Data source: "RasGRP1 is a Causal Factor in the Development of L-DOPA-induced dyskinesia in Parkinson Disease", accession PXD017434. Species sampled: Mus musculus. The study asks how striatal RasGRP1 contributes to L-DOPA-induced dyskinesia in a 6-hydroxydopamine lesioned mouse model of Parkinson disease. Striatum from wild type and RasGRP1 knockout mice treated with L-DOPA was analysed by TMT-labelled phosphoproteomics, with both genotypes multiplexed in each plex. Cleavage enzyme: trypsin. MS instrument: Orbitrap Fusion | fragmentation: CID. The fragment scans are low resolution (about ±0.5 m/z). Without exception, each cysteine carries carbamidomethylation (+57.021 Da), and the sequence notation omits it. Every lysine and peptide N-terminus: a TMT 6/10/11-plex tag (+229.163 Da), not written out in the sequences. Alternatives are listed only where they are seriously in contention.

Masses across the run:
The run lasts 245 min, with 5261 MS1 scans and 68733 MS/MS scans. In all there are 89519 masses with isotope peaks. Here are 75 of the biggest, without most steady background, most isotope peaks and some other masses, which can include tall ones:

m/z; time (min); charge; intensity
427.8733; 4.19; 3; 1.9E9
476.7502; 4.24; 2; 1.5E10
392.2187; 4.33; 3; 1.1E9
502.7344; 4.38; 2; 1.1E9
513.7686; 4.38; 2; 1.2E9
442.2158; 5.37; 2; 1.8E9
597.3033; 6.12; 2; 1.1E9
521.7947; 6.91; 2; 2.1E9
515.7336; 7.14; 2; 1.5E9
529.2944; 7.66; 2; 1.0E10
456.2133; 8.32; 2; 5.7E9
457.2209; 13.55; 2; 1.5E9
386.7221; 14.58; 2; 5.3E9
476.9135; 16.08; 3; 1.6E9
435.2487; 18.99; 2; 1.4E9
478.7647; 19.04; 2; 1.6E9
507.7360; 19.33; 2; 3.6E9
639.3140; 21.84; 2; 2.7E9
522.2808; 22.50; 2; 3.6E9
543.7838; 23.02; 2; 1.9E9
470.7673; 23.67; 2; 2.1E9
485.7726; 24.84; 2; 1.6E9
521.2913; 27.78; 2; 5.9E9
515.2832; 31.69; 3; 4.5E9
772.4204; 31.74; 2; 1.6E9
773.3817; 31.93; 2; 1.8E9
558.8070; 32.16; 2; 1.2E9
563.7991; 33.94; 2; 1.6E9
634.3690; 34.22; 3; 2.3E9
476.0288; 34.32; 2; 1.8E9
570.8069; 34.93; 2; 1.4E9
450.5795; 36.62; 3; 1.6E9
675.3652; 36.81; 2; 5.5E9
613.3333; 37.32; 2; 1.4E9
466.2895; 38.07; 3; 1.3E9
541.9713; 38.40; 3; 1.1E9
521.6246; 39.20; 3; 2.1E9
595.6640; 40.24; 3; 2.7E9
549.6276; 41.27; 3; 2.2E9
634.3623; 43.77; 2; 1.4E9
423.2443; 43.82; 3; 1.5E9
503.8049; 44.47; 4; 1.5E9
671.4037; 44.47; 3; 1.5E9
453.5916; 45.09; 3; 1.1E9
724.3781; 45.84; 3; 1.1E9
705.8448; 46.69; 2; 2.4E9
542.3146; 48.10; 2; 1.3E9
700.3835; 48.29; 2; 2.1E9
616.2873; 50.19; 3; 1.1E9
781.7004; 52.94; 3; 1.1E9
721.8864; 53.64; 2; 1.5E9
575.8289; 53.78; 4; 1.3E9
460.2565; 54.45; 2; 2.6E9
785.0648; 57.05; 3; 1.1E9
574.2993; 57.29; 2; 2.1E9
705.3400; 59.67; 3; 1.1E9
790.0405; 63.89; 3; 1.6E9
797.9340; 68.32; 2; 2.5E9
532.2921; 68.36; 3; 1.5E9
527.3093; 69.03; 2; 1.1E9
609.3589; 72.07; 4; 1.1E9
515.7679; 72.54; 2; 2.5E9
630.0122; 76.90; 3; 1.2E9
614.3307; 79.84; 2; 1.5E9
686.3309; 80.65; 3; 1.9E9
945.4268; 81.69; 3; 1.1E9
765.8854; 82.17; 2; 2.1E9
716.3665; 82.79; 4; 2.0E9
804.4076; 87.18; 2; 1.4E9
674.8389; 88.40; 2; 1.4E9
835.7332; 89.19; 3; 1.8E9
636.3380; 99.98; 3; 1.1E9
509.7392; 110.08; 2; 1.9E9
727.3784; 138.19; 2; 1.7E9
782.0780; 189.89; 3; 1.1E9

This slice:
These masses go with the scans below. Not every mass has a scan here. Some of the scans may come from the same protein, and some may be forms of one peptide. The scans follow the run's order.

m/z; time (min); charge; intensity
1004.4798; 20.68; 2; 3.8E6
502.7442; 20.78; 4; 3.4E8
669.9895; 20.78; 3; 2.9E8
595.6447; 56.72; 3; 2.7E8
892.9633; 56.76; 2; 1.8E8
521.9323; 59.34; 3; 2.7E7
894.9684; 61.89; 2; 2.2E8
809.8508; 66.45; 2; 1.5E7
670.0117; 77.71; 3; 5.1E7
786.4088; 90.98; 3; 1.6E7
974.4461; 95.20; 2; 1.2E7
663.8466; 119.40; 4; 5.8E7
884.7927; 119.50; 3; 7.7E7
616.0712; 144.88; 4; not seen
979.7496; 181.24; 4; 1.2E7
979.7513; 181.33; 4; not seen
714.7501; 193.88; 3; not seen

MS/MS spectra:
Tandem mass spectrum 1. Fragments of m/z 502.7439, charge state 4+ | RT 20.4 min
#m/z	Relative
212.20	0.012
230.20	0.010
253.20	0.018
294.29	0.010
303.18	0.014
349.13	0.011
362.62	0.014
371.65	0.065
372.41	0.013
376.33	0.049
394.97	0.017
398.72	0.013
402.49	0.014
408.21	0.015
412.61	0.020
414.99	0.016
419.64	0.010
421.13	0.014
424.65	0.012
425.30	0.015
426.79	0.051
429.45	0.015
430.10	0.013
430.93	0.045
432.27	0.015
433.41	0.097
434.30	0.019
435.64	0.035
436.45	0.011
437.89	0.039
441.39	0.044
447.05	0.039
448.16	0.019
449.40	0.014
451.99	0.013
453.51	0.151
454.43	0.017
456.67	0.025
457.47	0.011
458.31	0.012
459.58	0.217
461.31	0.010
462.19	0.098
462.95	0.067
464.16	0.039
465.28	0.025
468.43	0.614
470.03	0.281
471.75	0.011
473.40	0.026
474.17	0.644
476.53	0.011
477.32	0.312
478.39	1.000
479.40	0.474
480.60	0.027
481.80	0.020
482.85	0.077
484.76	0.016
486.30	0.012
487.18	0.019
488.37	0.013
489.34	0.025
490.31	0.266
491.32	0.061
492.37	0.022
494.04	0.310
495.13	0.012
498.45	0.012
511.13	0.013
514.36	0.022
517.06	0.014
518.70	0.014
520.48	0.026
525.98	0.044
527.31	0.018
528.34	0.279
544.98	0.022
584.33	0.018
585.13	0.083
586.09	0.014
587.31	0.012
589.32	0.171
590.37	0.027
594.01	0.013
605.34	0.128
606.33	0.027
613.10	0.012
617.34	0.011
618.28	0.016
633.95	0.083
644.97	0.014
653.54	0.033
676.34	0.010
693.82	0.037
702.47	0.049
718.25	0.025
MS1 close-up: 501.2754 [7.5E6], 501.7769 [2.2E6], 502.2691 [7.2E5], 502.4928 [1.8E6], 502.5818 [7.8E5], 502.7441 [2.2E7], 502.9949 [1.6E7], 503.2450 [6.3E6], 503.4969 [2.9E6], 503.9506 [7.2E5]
Annotated peaks:
y1+ +K	376.33
y2+ +G	433.41
y3+ +G	490.31
y4+ +D	605.34
y7++ +PNH	477.32
y10+++ +ERT[Phospho]	474.17
b3+ +TEE	589.32
b6++ +ERT[Phospho]	528.34
b8++ +PN	633.95
b8-H3PO4++	585.13
b9-H3PO4++	653.54
prec-H3PO4++++	478.39
y2+ M+1	434.30
y3+ M+1	491.32
b3+ M+1	590.37
y4+ M+1	606.33
Peptide call: TEEERT[Phospho]PNHDGGK (0.95)
Protein: Neural cell adhesion molecule 1 (Ncam1, P13595)

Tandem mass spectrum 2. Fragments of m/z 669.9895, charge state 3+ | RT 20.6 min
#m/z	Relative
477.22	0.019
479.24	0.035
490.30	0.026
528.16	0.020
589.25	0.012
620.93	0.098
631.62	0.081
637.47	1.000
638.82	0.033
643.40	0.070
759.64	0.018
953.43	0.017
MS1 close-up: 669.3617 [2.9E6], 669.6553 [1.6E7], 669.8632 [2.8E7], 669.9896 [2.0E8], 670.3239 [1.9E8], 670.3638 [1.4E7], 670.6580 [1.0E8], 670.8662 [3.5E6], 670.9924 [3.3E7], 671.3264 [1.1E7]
Annotated peaks:
y3+ +GGK	490.30
y7+	953.43
b3+ +TEE	589.25
b6-H3PO4++	479.24
prec-H3PO4+++	637.47
Peptide call: TEEERT[Phospho]PNHDGGK (0.85); anything else (0.15)
Protein: Neural cell adhesion molecule 1 (Ncam1, P13595)

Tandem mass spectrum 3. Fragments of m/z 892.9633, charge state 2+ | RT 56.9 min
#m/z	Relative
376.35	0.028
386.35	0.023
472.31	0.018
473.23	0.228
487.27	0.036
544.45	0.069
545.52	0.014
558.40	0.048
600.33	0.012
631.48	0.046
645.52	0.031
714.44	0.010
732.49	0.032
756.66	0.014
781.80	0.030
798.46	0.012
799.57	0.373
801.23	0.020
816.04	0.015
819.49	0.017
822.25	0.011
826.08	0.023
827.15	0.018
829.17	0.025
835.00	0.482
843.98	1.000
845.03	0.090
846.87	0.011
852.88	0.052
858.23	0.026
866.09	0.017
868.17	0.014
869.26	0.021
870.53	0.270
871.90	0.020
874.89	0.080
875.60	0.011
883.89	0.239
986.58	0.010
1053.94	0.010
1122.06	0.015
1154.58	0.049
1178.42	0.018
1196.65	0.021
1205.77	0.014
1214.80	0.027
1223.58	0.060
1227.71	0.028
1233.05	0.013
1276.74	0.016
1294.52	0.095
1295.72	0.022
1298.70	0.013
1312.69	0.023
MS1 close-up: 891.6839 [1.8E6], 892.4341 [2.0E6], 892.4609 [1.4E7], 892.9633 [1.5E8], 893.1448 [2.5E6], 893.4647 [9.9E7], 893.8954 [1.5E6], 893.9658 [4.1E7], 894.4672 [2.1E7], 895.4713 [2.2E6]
Annotated peaks:
y1+ +K	376.35
y2+ +P	473.23
y3+ +A	544.45
y4+ +S	631.48
y6+ +PA	799.57
y10+	1227.71
b2+ +GV	386.35
b3+ +T	487.27
b4+ +A	558.40
b5+ +S	645.52
b6+ +S	732.49
b7+ +S	819.49
b10+ +S[Phospho]PA	1154.58
b12+ +SA	1312.69
b11-H2O+	1223.58
b12-H3PO4+	1214.80
b12-H2O+	1294.52
prec-H3PO4++	843.98
prec-H2O++	883.89
y3+ M+1	545.52
Peptide call: GVTASSSS[Phospho]PASAPK (0.98)
Protein: Neural cell adhesion molecule 1 (Ncam1, P13595)

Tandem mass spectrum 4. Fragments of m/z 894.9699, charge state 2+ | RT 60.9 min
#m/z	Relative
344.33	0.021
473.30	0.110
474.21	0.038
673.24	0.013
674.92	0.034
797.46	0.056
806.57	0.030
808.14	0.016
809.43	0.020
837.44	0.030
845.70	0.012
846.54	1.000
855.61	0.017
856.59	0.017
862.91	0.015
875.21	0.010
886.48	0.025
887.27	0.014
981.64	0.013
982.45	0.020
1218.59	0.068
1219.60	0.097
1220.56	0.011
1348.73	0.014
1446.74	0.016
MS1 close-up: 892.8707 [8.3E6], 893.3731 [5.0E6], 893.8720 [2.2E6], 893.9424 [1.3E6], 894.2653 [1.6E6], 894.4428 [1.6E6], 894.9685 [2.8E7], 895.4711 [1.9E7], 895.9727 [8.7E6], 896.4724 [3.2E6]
Annotated peaks:
y2+ +PK	473.30
b1+ +N	344.33
b6+	809.43
b11-H3PO4+	1218.59
y2+ M+1	474.21
Peptide call: NPPEAATAPAS[Phospho]PK (0.90)
Protein: Neural cell adhesion molecule 1 (Ncam1, P13595)

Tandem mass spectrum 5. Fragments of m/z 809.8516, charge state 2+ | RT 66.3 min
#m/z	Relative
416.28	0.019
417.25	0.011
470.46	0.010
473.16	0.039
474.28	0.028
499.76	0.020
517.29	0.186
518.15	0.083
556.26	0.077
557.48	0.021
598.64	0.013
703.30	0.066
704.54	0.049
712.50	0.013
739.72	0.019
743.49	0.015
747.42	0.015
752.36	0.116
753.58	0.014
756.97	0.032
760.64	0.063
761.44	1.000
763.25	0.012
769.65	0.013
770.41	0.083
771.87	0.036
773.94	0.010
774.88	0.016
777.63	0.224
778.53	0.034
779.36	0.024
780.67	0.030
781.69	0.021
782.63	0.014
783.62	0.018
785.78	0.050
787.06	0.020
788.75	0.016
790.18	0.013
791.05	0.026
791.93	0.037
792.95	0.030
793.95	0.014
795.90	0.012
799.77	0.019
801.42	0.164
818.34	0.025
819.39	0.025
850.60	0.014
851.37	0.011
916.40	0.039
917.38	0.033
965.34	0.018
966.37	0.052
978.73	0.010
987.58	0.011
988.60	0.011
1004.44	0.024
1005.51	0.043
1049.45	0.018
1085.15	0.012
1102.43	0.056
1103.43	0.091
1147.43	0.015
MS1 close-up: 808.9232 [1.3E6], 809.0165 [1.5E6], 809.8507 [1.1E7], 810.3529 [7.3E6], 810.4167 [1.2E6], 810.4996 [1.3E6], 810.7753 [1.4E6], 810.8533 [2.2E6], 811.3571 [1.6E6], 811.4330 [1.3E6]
Annotated peaks:
y5+	517.29
b2+ +QD	473.16
b5+ +T[Phospho]FD	916.40
b7+ +AD	1102.43
b3-H3PO4+	556.26
b7-H3PO4+	1004.44
y5+ M+1	518.15
Peptide call: QDT[Phospho]FDADTPGSR (0.99)
Protein: Voltage-dependent L-type calcium channel subunit beta-1 (Cacnb1, Q8R3Z5)

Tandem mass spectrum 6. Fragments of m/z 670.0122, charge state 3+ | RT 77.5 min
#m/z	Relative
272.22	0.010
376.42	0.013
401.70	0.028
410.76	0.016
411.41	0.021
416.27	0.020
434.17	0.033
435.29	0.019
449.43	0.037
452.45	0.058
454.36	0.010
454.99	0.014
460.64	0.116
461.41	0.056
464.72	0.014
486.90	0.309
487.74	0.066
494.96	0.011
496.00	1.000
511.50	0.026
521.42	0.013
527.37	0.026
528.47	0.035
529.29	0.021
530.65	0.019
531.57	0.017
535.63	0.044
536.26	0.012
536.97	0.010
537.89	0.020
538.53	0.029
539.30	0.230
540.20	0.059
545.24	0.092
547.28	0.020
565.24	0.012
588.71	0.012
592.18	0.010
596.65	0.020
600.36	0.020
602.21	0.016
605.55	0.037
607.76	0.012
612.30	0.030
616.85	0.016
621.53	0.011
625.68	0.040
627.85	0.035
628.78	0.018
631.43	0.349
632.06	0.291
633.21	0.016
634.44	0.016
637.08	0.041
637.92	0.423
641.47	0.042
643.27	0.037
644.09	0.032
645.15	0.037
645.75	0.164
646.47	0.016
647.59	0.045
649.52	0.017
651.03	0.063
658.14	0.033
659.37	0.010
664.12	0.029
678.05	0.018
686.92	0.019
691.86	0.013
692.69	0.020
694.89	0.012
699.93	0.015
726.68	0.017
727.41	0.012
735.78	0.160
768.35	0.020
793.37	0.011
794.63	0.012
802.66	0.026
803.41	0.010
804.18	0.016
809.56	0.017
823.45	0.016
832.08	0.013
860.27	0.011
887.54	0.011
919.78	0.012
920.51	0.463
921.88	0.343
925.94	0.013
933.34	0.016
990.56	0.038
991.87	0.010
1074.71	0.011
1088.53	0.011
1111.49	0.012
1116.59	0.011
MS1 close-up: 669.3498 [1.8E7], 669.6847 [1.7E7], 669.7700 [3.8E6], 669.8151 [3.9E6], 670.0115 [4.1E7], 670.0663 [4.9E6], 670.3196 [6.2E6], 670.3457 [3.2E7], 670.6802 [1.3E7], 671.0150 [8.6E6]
Annotated peaks:
y5+	612.30
y8+ +PPN	920.51
y8++	460.64
y13++	735.78
b3+ +ATH	539.30
b8++	545.24
b8-H3PO4+	990.56
b8-H3PO4++	496.00
prec-H2O+++	664.12
b3+ M+1	540.20
Peptide call: ATHPPSST[Phospho]PPNPLLNR (0.55); ATHPPSS[Phospho]TPPNPLLNR (0.25); ATHPPS[Phospho]STPPNPLLNR (0.15)
These differ only in where the modification sits.
Protein: Voltage-dependent L-type calcium channel subunit beta-1 (Cacnb1, Q8R3Z5)

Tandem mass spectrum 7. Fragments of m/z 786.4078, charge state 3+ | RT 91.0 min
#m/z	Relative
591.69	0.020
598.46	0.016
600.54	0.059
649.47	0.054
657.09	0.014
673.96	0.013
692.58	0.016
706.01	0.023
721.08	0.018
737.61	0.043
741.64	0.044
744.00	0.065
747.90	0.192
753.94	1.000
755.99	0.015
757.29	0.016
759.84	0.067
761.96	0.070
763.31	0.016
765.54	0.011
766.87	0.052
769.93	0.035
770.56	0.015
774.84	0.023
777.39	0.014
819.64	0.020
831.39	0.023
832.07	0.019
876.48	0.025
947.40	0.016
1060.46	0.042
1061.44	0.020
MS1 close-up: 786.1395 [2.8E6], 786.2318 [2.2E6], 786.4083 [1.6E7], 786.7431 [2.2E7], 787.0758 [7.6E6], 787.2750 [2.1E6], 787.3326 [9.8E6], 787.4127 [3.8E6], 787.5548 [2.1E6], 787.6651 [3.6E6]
Annotated peaks:
y10+	876.48
y12+ +LA	1060.46
y15++ +KED	831.39
b7++	649.47
b8++ +L	706.01
b9++ +A	741.64
b7-H3PO4++	600.54
prec-H3PO4+++	753.94
y12+ M+1	1061.44
Peptide call: LVSS[Phospho]KEDLAGPSAGSSSAR (0.55); LVS[Phospho]SKEDLAGPSAGSSSAR (0.35)
These differ only in where the modification sits.
Protein: Ras-specific guanine nucleotide-releasing factor RalGPS1 (Ralgps1, A2AR50)

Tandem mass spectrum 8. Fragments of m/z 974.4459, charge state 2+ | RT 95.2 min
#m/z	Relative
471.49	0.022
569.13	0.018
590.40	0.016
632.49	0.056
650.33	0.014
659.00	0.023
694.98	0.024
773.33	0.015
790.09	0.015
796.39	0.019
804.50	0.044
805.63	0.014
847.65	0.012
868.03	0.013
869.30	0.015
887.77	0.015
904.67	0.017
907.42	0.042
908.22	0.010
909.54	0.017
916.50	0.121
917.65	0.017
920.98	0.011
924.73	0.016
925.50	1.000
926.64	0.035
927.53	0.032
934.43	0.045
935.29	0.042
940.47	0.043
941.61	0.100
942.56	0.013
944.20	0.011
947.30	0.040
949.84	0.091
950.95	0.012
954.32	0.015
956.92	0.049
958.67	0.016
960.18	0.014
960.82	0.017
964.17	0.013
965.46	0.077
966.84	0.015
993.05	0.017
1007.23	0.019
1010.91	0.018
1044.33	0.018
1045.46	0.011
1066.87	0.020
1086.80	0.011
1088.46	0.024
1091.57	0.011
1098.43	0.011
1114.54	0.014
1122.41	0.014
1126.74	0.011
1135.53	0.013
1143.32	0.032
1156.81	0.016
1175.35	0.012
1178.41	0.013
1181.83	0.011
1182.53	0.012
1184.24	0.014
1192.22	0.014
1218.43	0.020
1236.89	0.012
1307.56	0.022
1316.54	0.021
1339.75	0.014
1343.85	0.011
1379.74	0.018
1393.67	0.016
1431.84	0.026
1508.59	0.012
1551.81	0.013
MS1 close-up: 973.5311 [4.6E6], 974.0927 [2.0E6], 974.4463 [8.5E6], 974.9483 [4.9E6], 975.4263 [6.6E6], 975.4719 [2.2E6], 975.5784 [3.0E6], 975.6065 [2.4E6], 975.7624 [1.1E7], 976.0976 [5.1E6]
Annotated peaks:
y6+	632.49
y8+ +GD	804.50
b11+	1316.54
b3-H3PO4+	471.49
b11-H3PO4+	1218.43
a7+	916.50
prec-H3PO4++	925.50
prec-H2O++	965.46
y8+ M+1	805.63
Peptide call: S[Phospho]GDNSSSSLGDVVTGTR (0.98)
Protein: Voltage-dependent L-type calcium channel subunit beta-1 (Cacnb1, Q8R3Z5)

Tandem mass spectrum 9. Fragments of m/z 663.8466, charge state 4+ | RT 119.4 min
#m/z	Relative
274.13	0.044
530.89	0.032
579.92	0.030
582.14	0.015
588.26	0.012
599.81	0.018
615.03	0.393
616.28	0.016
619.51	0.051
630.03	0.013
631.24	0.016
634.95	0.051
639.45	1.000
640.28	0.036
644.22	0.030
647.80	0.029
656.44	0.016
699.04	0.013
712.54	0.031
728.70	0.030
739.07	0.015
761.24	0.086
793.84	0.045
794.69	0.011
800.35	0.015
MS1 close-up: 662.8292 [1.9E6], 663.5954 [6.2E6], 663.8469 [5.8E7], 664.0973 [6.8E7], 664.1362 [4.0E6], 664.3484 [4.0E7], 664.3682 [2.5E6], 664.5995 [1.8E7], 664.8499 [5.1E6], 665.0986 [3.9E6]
Annotated peaks:
y2+ +VR	274.13
y6+	712.54
b6++	579.92
b7++ +E	644.22
b4-H3PO4+	588.26
b6-H3PO4++	530.89
b10-H3PO4+++ or y5+	615.03
y14+++ or b14-H3PO4+++	761.24
prec-H3PO4++++	639.45
Peptide call: AAFS[Phospho]KDES[Phospho]KEPIVEVR (0.98)
Protein: Neural cell adhesion molecule 1 (Ncam1, P13595)

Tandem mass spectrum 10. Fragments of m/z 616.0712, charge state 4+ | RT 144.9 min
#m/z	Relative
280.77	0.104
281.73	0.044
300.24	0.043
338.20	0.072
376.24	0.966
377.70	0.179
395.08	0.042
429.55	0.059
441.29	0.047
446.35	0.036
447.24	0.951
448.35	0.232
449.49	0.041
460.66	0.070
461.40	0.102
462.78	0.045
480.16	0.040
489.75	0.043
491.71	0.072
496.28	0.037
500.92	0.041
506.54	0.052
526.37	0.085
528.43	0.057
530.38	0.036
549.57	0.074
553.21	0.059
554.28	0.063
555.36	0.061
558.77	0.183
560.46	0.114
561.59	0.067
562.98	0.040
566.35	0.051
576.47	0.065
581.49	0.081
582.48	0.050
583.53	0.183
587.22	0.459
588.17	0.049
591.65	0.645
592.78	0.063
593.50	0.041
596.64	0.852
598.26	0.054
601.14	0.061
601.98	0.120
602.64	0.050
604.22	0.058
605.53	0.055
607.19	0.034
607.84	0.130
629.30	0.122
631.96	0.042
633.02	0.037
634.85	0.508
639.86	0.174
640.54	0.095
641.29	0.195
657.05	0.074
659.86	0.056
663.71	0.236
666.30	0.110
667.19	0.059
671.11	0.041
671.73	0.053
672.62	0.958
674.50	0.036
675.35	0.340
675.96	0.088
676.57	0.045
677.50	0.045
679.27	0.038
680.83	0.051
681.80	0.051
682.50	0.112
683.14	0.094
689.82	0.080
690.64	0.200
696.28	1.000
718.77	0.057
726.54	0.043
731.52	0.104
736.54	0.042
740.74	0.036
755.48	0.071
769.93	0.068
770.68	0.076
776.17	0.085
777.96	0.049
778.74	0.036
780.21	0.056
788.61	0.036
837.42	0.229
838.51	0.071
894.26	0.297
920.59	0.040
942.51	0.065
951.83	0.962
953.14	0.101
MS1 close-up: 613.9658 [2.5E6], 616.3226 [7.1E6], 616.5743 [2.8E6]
Annotated peaks:
y1+ +K	376.24
y2+ +A	447.24
y3+ +L	560.46
y3++	280.77
y4+ +D	675.35
b5+	776.17
b7++ +FK	641.29
b8++ +T[Phospho]	731.52
b10++ +PD	837.42
b11++ +I	894.26
b12++ +D	951.83
b8-H3PO4++	682.50
b3-H2O+ or y12-H3PO4+++	587.22
prec-H3PO4++++	591.65
y2+ M+1	448.35
Peptide call: MDEGNFKT[Phospho]PDIDLAK (0.99)
Protein: Neural cell adhesion molecule 1 (Ncam1, P13595)

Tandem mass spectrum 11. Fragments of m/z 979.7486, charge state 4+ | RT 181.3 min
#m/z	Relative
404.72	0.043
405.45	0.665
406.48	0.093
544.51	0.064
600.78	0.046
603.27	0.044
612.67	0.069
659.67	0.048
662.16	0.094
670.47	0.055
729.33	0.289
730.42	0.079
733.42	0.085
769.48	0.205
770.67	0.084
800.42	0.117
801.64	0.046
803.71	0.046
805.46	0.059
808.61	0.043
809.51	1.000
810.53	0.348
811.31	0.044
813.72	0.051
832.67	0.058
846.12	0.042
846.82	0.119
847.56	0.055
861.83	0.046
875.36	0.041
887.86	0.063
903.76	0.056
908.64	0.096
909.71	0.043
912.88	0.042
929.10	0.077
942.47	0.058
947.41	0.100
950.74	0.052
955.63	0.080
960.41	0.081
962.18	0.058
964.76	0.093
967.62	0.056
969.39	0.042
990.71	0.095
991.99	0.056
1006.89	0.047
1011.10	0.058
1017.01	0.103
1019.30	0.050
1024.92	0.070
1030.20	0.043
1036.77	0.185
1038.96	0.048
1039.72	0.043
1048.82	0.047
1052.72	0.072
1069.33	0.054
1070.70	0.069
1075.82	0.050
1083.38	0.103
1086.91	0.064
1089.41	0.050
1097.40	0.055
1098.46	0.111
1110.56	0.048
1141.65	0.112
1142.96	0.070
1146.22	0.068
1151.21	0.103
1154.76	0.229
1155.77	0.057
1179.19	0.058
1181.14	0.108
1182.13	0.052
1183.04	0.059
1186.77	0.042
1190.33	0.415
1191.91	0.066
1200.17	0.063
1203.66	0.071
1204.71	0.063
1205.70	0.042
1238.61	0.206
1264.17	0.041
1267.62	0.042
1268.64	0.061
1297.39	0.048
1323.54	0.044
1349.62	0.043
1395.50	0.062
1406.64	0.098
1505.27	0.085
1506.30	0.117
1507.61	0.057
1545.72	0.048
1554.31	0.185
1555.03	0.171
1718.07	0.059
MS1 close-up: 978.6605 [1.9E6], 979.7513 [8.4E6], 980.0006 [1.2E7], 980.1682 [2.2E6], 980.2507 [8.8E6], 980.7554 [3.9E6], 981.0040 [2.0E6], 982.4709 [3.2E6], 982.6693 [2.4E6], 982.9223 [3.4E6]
Annotated peaks:
y3+ +PAK	544.51
y6+ +PPA	809.51
y6++	405.45
y7+ +V	908.64
b4+	662.16
b5+ +A	733.42
b8+ +LGS[Phospho]	1070.70
b12+	1406.64
b21++	1098.46
b22++ +L	1154.76
b23++ +A	1190.33
b23-H2O++	1181.14
y14++ or b15-H3PO4++	769.48
b10+ or b24++	1238.61
prec-H3PO4++++	955.63
y6+ M+1	810.53
y7+ M+1	909.71
Peptide call: DVFAALGS[Phospho]PAPATGASGQASELAPSTADSAVPPAPAK (0.40); DVFAALGSPAPATGASGQAS[Phospho]ELAPSTADSAVPPAPAK (0.20); DVFAALGSPAPATGAS[Phospho]GQASELAPSTADSAVPPAPAK (0.20); DVFAALGSPAPAT[Phospho]GASGQASELAPSTADSAVPPAPAK (0.05)
These differ only in where the modification sits.
Protein: a variant or close relative of Neural cell adhesion molecule 1 (Ncam1, P13595)

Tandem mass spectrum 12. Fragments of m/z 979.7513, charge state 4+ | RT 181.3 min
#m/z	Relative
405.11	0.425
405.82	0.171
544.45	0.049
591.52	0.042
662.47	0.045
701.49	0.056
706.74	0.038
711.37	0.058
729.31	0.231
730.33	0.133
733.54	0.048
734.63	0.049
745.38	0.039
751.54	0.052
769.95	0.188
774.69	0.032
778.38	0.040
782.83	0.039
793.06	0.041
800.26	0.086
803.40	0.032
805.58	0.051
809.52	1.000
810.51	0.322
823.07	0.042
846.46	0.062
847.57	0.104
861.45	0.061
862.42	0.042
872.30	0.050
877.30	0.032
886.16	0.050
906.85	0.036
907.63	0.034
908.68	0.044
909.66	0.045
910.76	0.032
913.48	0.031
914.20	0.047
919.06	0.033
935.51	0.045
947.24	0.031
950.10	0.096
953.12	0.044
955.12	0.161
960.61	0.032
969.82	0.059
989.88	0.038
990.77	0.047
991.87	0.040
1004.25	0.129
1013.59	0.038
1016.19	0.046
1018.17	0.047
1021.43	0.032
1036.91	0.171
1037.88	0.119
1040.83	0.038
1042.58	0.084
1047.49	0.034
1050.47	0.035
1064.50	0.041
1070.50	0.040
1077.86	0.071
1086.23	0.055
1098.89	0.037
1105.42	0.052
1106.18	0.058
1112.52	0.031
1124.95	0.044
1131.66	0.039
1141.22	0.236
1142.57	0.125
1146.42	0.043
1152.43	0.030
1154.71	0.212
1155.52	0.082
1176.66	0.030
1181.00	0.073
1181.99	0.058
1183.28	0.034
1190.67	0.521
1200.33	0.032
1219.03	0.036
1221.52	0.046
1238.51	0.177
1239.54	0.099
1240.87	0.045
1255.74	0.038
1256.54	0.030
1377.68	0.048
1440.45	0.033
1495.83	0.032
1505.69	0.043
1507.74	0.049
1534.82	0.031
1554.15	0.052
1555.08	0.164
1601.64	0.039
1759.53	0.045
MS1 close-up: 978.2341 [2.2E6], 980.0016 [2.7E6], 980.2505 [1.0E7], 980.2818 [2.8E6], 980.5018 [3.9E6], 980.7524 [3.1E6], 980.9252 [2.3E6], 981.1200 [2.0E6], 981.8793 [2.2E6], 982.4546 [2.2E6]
Annotated peaks:
y3+ +PAK	544.45
y6+ +PPA	809.52
y6++	405.11
y7+ +V	908.68
y23++	1176.66
y25++ +TG	1255.74
b4+	662.47
b5+ +A	733.54
b6+ +L	846.46
b8+ +GS[Phospho]	1070.50
b13+	1507.74
b22++	1154.71
a8+	1042.58
y22++ or b23-H3PO4++	1141.22
b10+ or b24++	1238.51
y6+ M+1	810.51
Peptide call: DVFAALGS[Phospho]PAPATGASGQASELAPSTADSAVPPAPAK (0.60); DVFAALGSPAPATGASGQAS[Phospho]ELAPSTADSAVPPAPAK (0.20); anything else (0.20)
These differ only in where the modification sits.
Protein: a variant or close relative of Neural cell adhesion molecule 1 (Ncam1, P13595), if the peptide is right

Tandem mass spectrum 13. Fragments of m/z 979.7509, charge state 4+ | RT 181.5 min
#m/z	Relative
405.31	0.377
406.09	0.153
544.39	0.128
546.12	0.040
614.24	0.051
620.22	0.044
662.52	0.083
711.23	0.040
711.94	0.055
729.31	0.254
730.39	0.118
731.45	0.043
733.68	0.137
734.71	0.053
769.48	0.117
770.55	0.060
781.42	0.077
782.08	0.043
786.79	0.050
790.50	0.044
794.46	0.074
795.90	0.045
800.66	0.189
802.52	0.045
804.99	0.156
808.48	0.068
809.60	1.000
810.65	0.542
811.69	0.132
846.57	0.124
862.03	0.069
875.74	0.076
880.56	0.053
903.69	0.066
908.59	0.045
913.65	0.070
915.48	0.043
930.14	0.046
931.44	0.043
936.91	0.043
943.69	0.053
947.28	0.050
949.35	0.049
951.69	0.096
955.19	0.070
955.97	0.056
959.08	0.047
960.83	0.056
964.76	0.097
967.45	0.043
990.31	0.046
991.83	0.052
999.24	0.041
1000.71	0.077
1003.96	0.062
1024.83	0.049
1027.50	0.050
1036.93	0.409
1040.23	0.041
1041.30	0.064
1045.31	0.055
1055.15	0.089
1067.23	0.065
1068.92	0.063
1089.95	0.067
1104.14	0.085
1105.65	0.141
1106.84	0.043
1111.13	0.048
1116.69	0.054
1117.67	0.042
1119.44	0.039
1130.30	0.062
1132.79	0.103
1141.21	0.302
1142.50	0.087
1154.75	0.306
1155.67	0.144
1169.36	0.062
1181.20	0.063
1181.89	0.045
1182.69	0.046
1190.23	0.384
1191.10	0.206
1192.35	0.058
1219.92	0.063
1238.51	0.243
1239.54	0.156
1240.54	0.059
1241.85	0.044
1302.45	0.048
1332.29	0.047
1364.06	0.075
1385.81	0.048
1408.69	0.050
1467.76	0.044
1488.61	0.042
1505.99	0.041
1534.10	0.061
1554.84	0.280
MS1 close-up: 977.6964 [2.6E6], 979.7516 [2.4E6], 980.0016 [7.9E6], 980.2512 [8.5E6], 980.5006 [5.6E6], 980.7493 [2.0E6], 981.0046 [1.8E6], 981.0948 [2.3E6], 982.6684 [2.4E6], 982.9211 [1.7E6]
Annotated peaks:
y3+ +PAK	544.39
y6+ +PPA	809.60
y6++	405.31
y7+ +V	908.59
y15++	804.99
y22++	1141.21
b4+	662.52
b6+ +AL	846.57
b7+ +G	903.69
b22++	1154.75
b23++ +A	1190.23
b22-H3PO4++	1105.65
y14++ or b15-H3PO4++	769.48
b24++ or b10+	1238.51
y6+ M+1	810.65
Peptide call: DVFAALGS[Phospho]PAPATGASGQASELAPSTADSAVPPAPAK (0.50); DVFAALGSPAPATGASGQAS[Phospho]ELAPSTADSAVPPAPAK (0.20); DVFAALGSPAPATGAS[Phospho]GQASELAPSTADSAVPPAPAK (0.15); DVFAALGSPAPAT[Phospho]GASGQASELAPSTADSAVPPAPAK (0.05)
These differ only in where the modification sits.
Protein: a variant or close relative of Neural cell adhesion molecule 1 (Ncam1, P13595)

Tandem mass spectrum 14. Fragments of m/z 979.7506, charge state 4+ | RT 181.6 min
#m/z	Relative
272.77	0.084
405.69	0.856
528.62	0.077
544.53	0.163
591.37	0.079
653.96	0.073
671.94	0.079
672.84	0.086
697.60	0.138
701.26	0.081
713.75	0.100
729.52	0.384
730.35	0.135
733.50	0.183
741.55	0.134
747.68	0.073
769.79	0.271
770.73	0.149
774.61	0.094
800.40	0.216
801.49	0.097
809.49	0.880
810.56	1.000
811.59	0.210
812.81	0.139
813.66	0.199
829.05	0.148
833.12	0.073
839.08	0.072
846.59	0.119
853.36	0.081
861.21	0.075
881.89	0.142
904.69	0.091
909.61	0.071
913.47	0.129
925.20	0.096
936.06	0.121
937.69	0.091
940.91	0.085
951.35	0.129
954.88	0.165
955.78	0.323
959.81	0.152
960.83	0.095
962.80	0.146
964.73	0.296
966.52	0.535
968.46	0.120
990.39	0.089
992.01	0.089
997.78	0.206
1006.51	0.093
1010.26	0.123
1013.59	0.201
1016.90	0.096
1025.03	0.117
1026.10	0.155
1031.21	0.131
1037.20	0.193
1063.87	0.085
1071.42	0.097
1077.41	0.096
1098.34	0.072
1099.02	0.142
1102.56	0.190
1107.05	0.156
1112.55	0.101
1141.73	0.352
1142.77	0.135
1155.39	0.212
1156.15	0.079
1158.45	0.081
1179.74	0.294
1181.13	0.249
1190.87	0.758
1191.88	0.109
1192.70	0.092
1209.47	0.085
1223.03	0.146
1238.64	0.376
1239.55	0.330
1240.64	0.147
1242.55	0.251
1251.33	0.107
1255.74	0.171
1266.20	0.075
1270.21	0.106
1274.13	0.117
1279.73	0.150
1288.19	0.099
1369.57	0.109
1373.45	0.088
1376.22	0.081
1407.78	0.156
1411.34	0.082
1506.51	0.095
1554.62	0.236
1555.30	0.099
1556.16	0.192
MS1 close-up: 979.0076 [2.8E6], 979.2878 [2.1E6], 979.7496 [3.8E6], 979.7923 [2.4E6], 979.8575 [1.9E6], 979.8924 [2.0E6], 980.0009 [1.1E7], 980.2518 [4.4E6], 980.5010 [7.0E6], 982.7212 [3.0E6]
Annotated peaks:
y3++ +PAK	272.77
y6+ +PPA	809.49
y6++	405.69
b3+ +DVF	591.37
b5+ +AA	733.50
b6+ +L	846.59
b11+	1255.74
b24++	1238.64
b19-H3PO4++	940.91
y3+ or b9++	544.53
b8+ or b19++	990.39
y22++ or b23-H2O++	1181.13
Peptide call: DVFAALGSPAPATGAS[Phospho]GQASELAPSTADSAVPPAPAK (0.30); DVFAALGS[Phospho]PAPATGASGQASELAPSTADSAVPPAPAK (0.25); DVFAALGSPAPAT[Phospho]GASGQASELAPSTADSAVPPAPAK (0.15); DVFAALGSPAPATGASGQAS[Phospho]ELAPSTADSAVPPAPAK (0.10); anything else (0.20)
These differ only in where the modification sits.
Protein: a variant or close relative of Neural cell adhesion molecule 1 (Ncam1, P13595)

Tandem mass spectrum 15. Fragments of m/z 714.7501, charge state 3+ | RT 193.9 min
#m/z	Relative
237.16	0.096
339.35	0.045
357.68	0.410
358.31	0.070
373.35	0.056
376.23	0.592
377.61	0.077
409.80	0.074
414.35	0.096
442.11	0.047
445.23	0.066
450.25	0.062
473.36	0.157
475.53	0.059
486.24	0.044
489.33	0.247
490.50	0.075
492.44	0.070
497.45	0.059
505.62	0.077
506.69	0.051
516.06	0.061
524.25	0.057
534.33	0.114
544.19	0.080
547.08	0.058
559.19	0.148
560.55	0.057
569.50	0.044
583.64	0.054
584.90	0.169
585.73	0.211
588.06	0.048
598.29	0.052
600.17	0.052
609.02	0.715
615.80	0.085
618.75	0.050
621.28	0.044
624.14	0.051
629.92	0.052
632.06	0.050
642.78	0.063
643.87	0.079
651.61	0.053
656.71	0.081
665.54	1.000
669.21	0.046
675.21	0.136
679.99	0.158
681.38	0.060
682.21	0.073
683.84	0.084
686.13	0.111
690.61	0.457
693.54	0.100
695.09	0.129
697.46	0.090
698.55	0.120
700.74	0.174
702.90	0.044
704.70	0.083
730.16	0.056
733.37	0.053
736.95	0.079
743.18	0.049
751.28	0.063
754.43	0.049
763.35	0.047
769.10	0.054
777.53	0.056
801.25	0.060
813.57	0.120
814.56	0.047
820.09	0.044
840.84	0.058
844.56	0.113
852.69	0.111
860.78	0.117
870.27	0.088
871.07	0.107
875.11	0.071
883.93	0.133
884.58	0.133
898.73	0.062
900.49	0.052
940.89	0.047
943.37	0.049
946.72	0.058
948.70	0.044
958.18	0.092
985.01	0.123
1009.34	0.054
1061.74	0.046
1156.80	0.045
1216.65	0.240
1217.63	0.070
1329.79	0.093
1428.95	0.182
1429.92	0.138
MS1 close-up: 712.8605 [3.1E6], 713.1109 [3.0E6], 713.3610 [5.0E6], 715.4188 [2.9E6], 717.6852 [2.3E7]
Annotated peaks:
y1+ +K	376.23
y2+ +I	489.33
y4++ +PQ	357.68
y5+ +V	813.57
y10++	743.18
b2+ +AL	414.35
b5+ +PFW	844.56
b7++ +NE	544.19
b8+ +E	1216.65
b8++	609.02
b9+ +I	1329.79
b9++	665.54
b10+ +V	1428.95
b13++ +PQI	883.93
y4-NH3+	697.46
y2+ M+1	490.50
y5+ M+1	814.56
b8+ M+1	1217.63
b10+ M+1	1429.92
Peptide call: ALPFWNEEIVPQIK (0.98)
Protein: Phosphoglycerate mutase 1 (Pgam1, Q9DBJ1)

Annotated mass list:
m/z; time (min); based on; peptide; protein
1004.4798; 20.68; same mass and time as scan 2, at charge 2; TEEERT[Phospho]PNHDGGK; Ncam1
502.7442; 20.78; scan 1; TEEERT[Phospho]PNHDGGK; Ncam1
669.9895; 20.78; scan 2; TEEERT[Phospho]PNHDGGK; Ncam1
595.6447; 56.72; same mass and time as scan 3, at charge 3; GVTASSSS[Phospho]PASAPK; Ncam1
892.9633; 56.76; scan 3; GVTASSSS[Phospho]PASAPK; Ncam1
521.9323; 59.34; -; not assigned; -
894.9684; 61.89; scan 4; NPPEAATAPAS[Phospho]PK; Ncam1
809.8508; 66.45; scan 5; QDT[Phospho]FDADTPGSR; Cacnb1
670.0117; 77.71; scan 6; ATHPPSST[Phospho]PPNPLLNR (site uncertain); Cacnb1
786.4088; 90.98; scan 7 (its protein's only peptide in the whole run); LVSS[Phospho]KEDLAGPSAGSSSAR (site uncertain); Ralgps1 (rests on one peptide)
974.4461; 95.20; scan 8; S[Phospho]GDNSSSSLGDVVTGTR; Cacnb1
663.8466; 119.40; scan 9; AAFS[Phospho]KDES[Phospho]KEPIVEVR; Ncam1
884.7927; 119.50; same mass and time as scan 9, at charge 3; AAFS[Phospho]KDES[Phospho]KEPIVEVR; Ncam1
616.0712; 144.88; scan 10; MDEGNFKT[Phospho]PDIDLAK; Ncam1
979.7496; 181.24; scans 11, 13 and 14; DVFAALGS[Phospho]PAPATGASGQASELAPSTADSAVPPAPAK (site uncertain); a variant or close relative of Ncam1
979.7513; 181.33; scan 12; DVFAALGS[Phospho]PAPATGASGQASELAPSTADSAVPPAPAK (uncertain); a variant or close relative of Ncam1, if the peptide is right
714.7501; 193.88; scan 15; ALPFWNEEIVPQIK; Pgam1

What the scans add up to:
- Scans 1, 2, 3, 4, 9, 10, 11, 13 and 14: 6 peptides of Neural cell adhesion molecule 1 (Ncam1, P13595) or of its close relatives. Scan 12 may belong here too.
- Scans 5, 6 and 8: 3 peptides of Voltage-dependent L-type calcium channel subunit beta-1 (Cacnb1, Q8R3Z5). These scans cover residues 186-202, 411-426 and 497-508 of its 597 residues.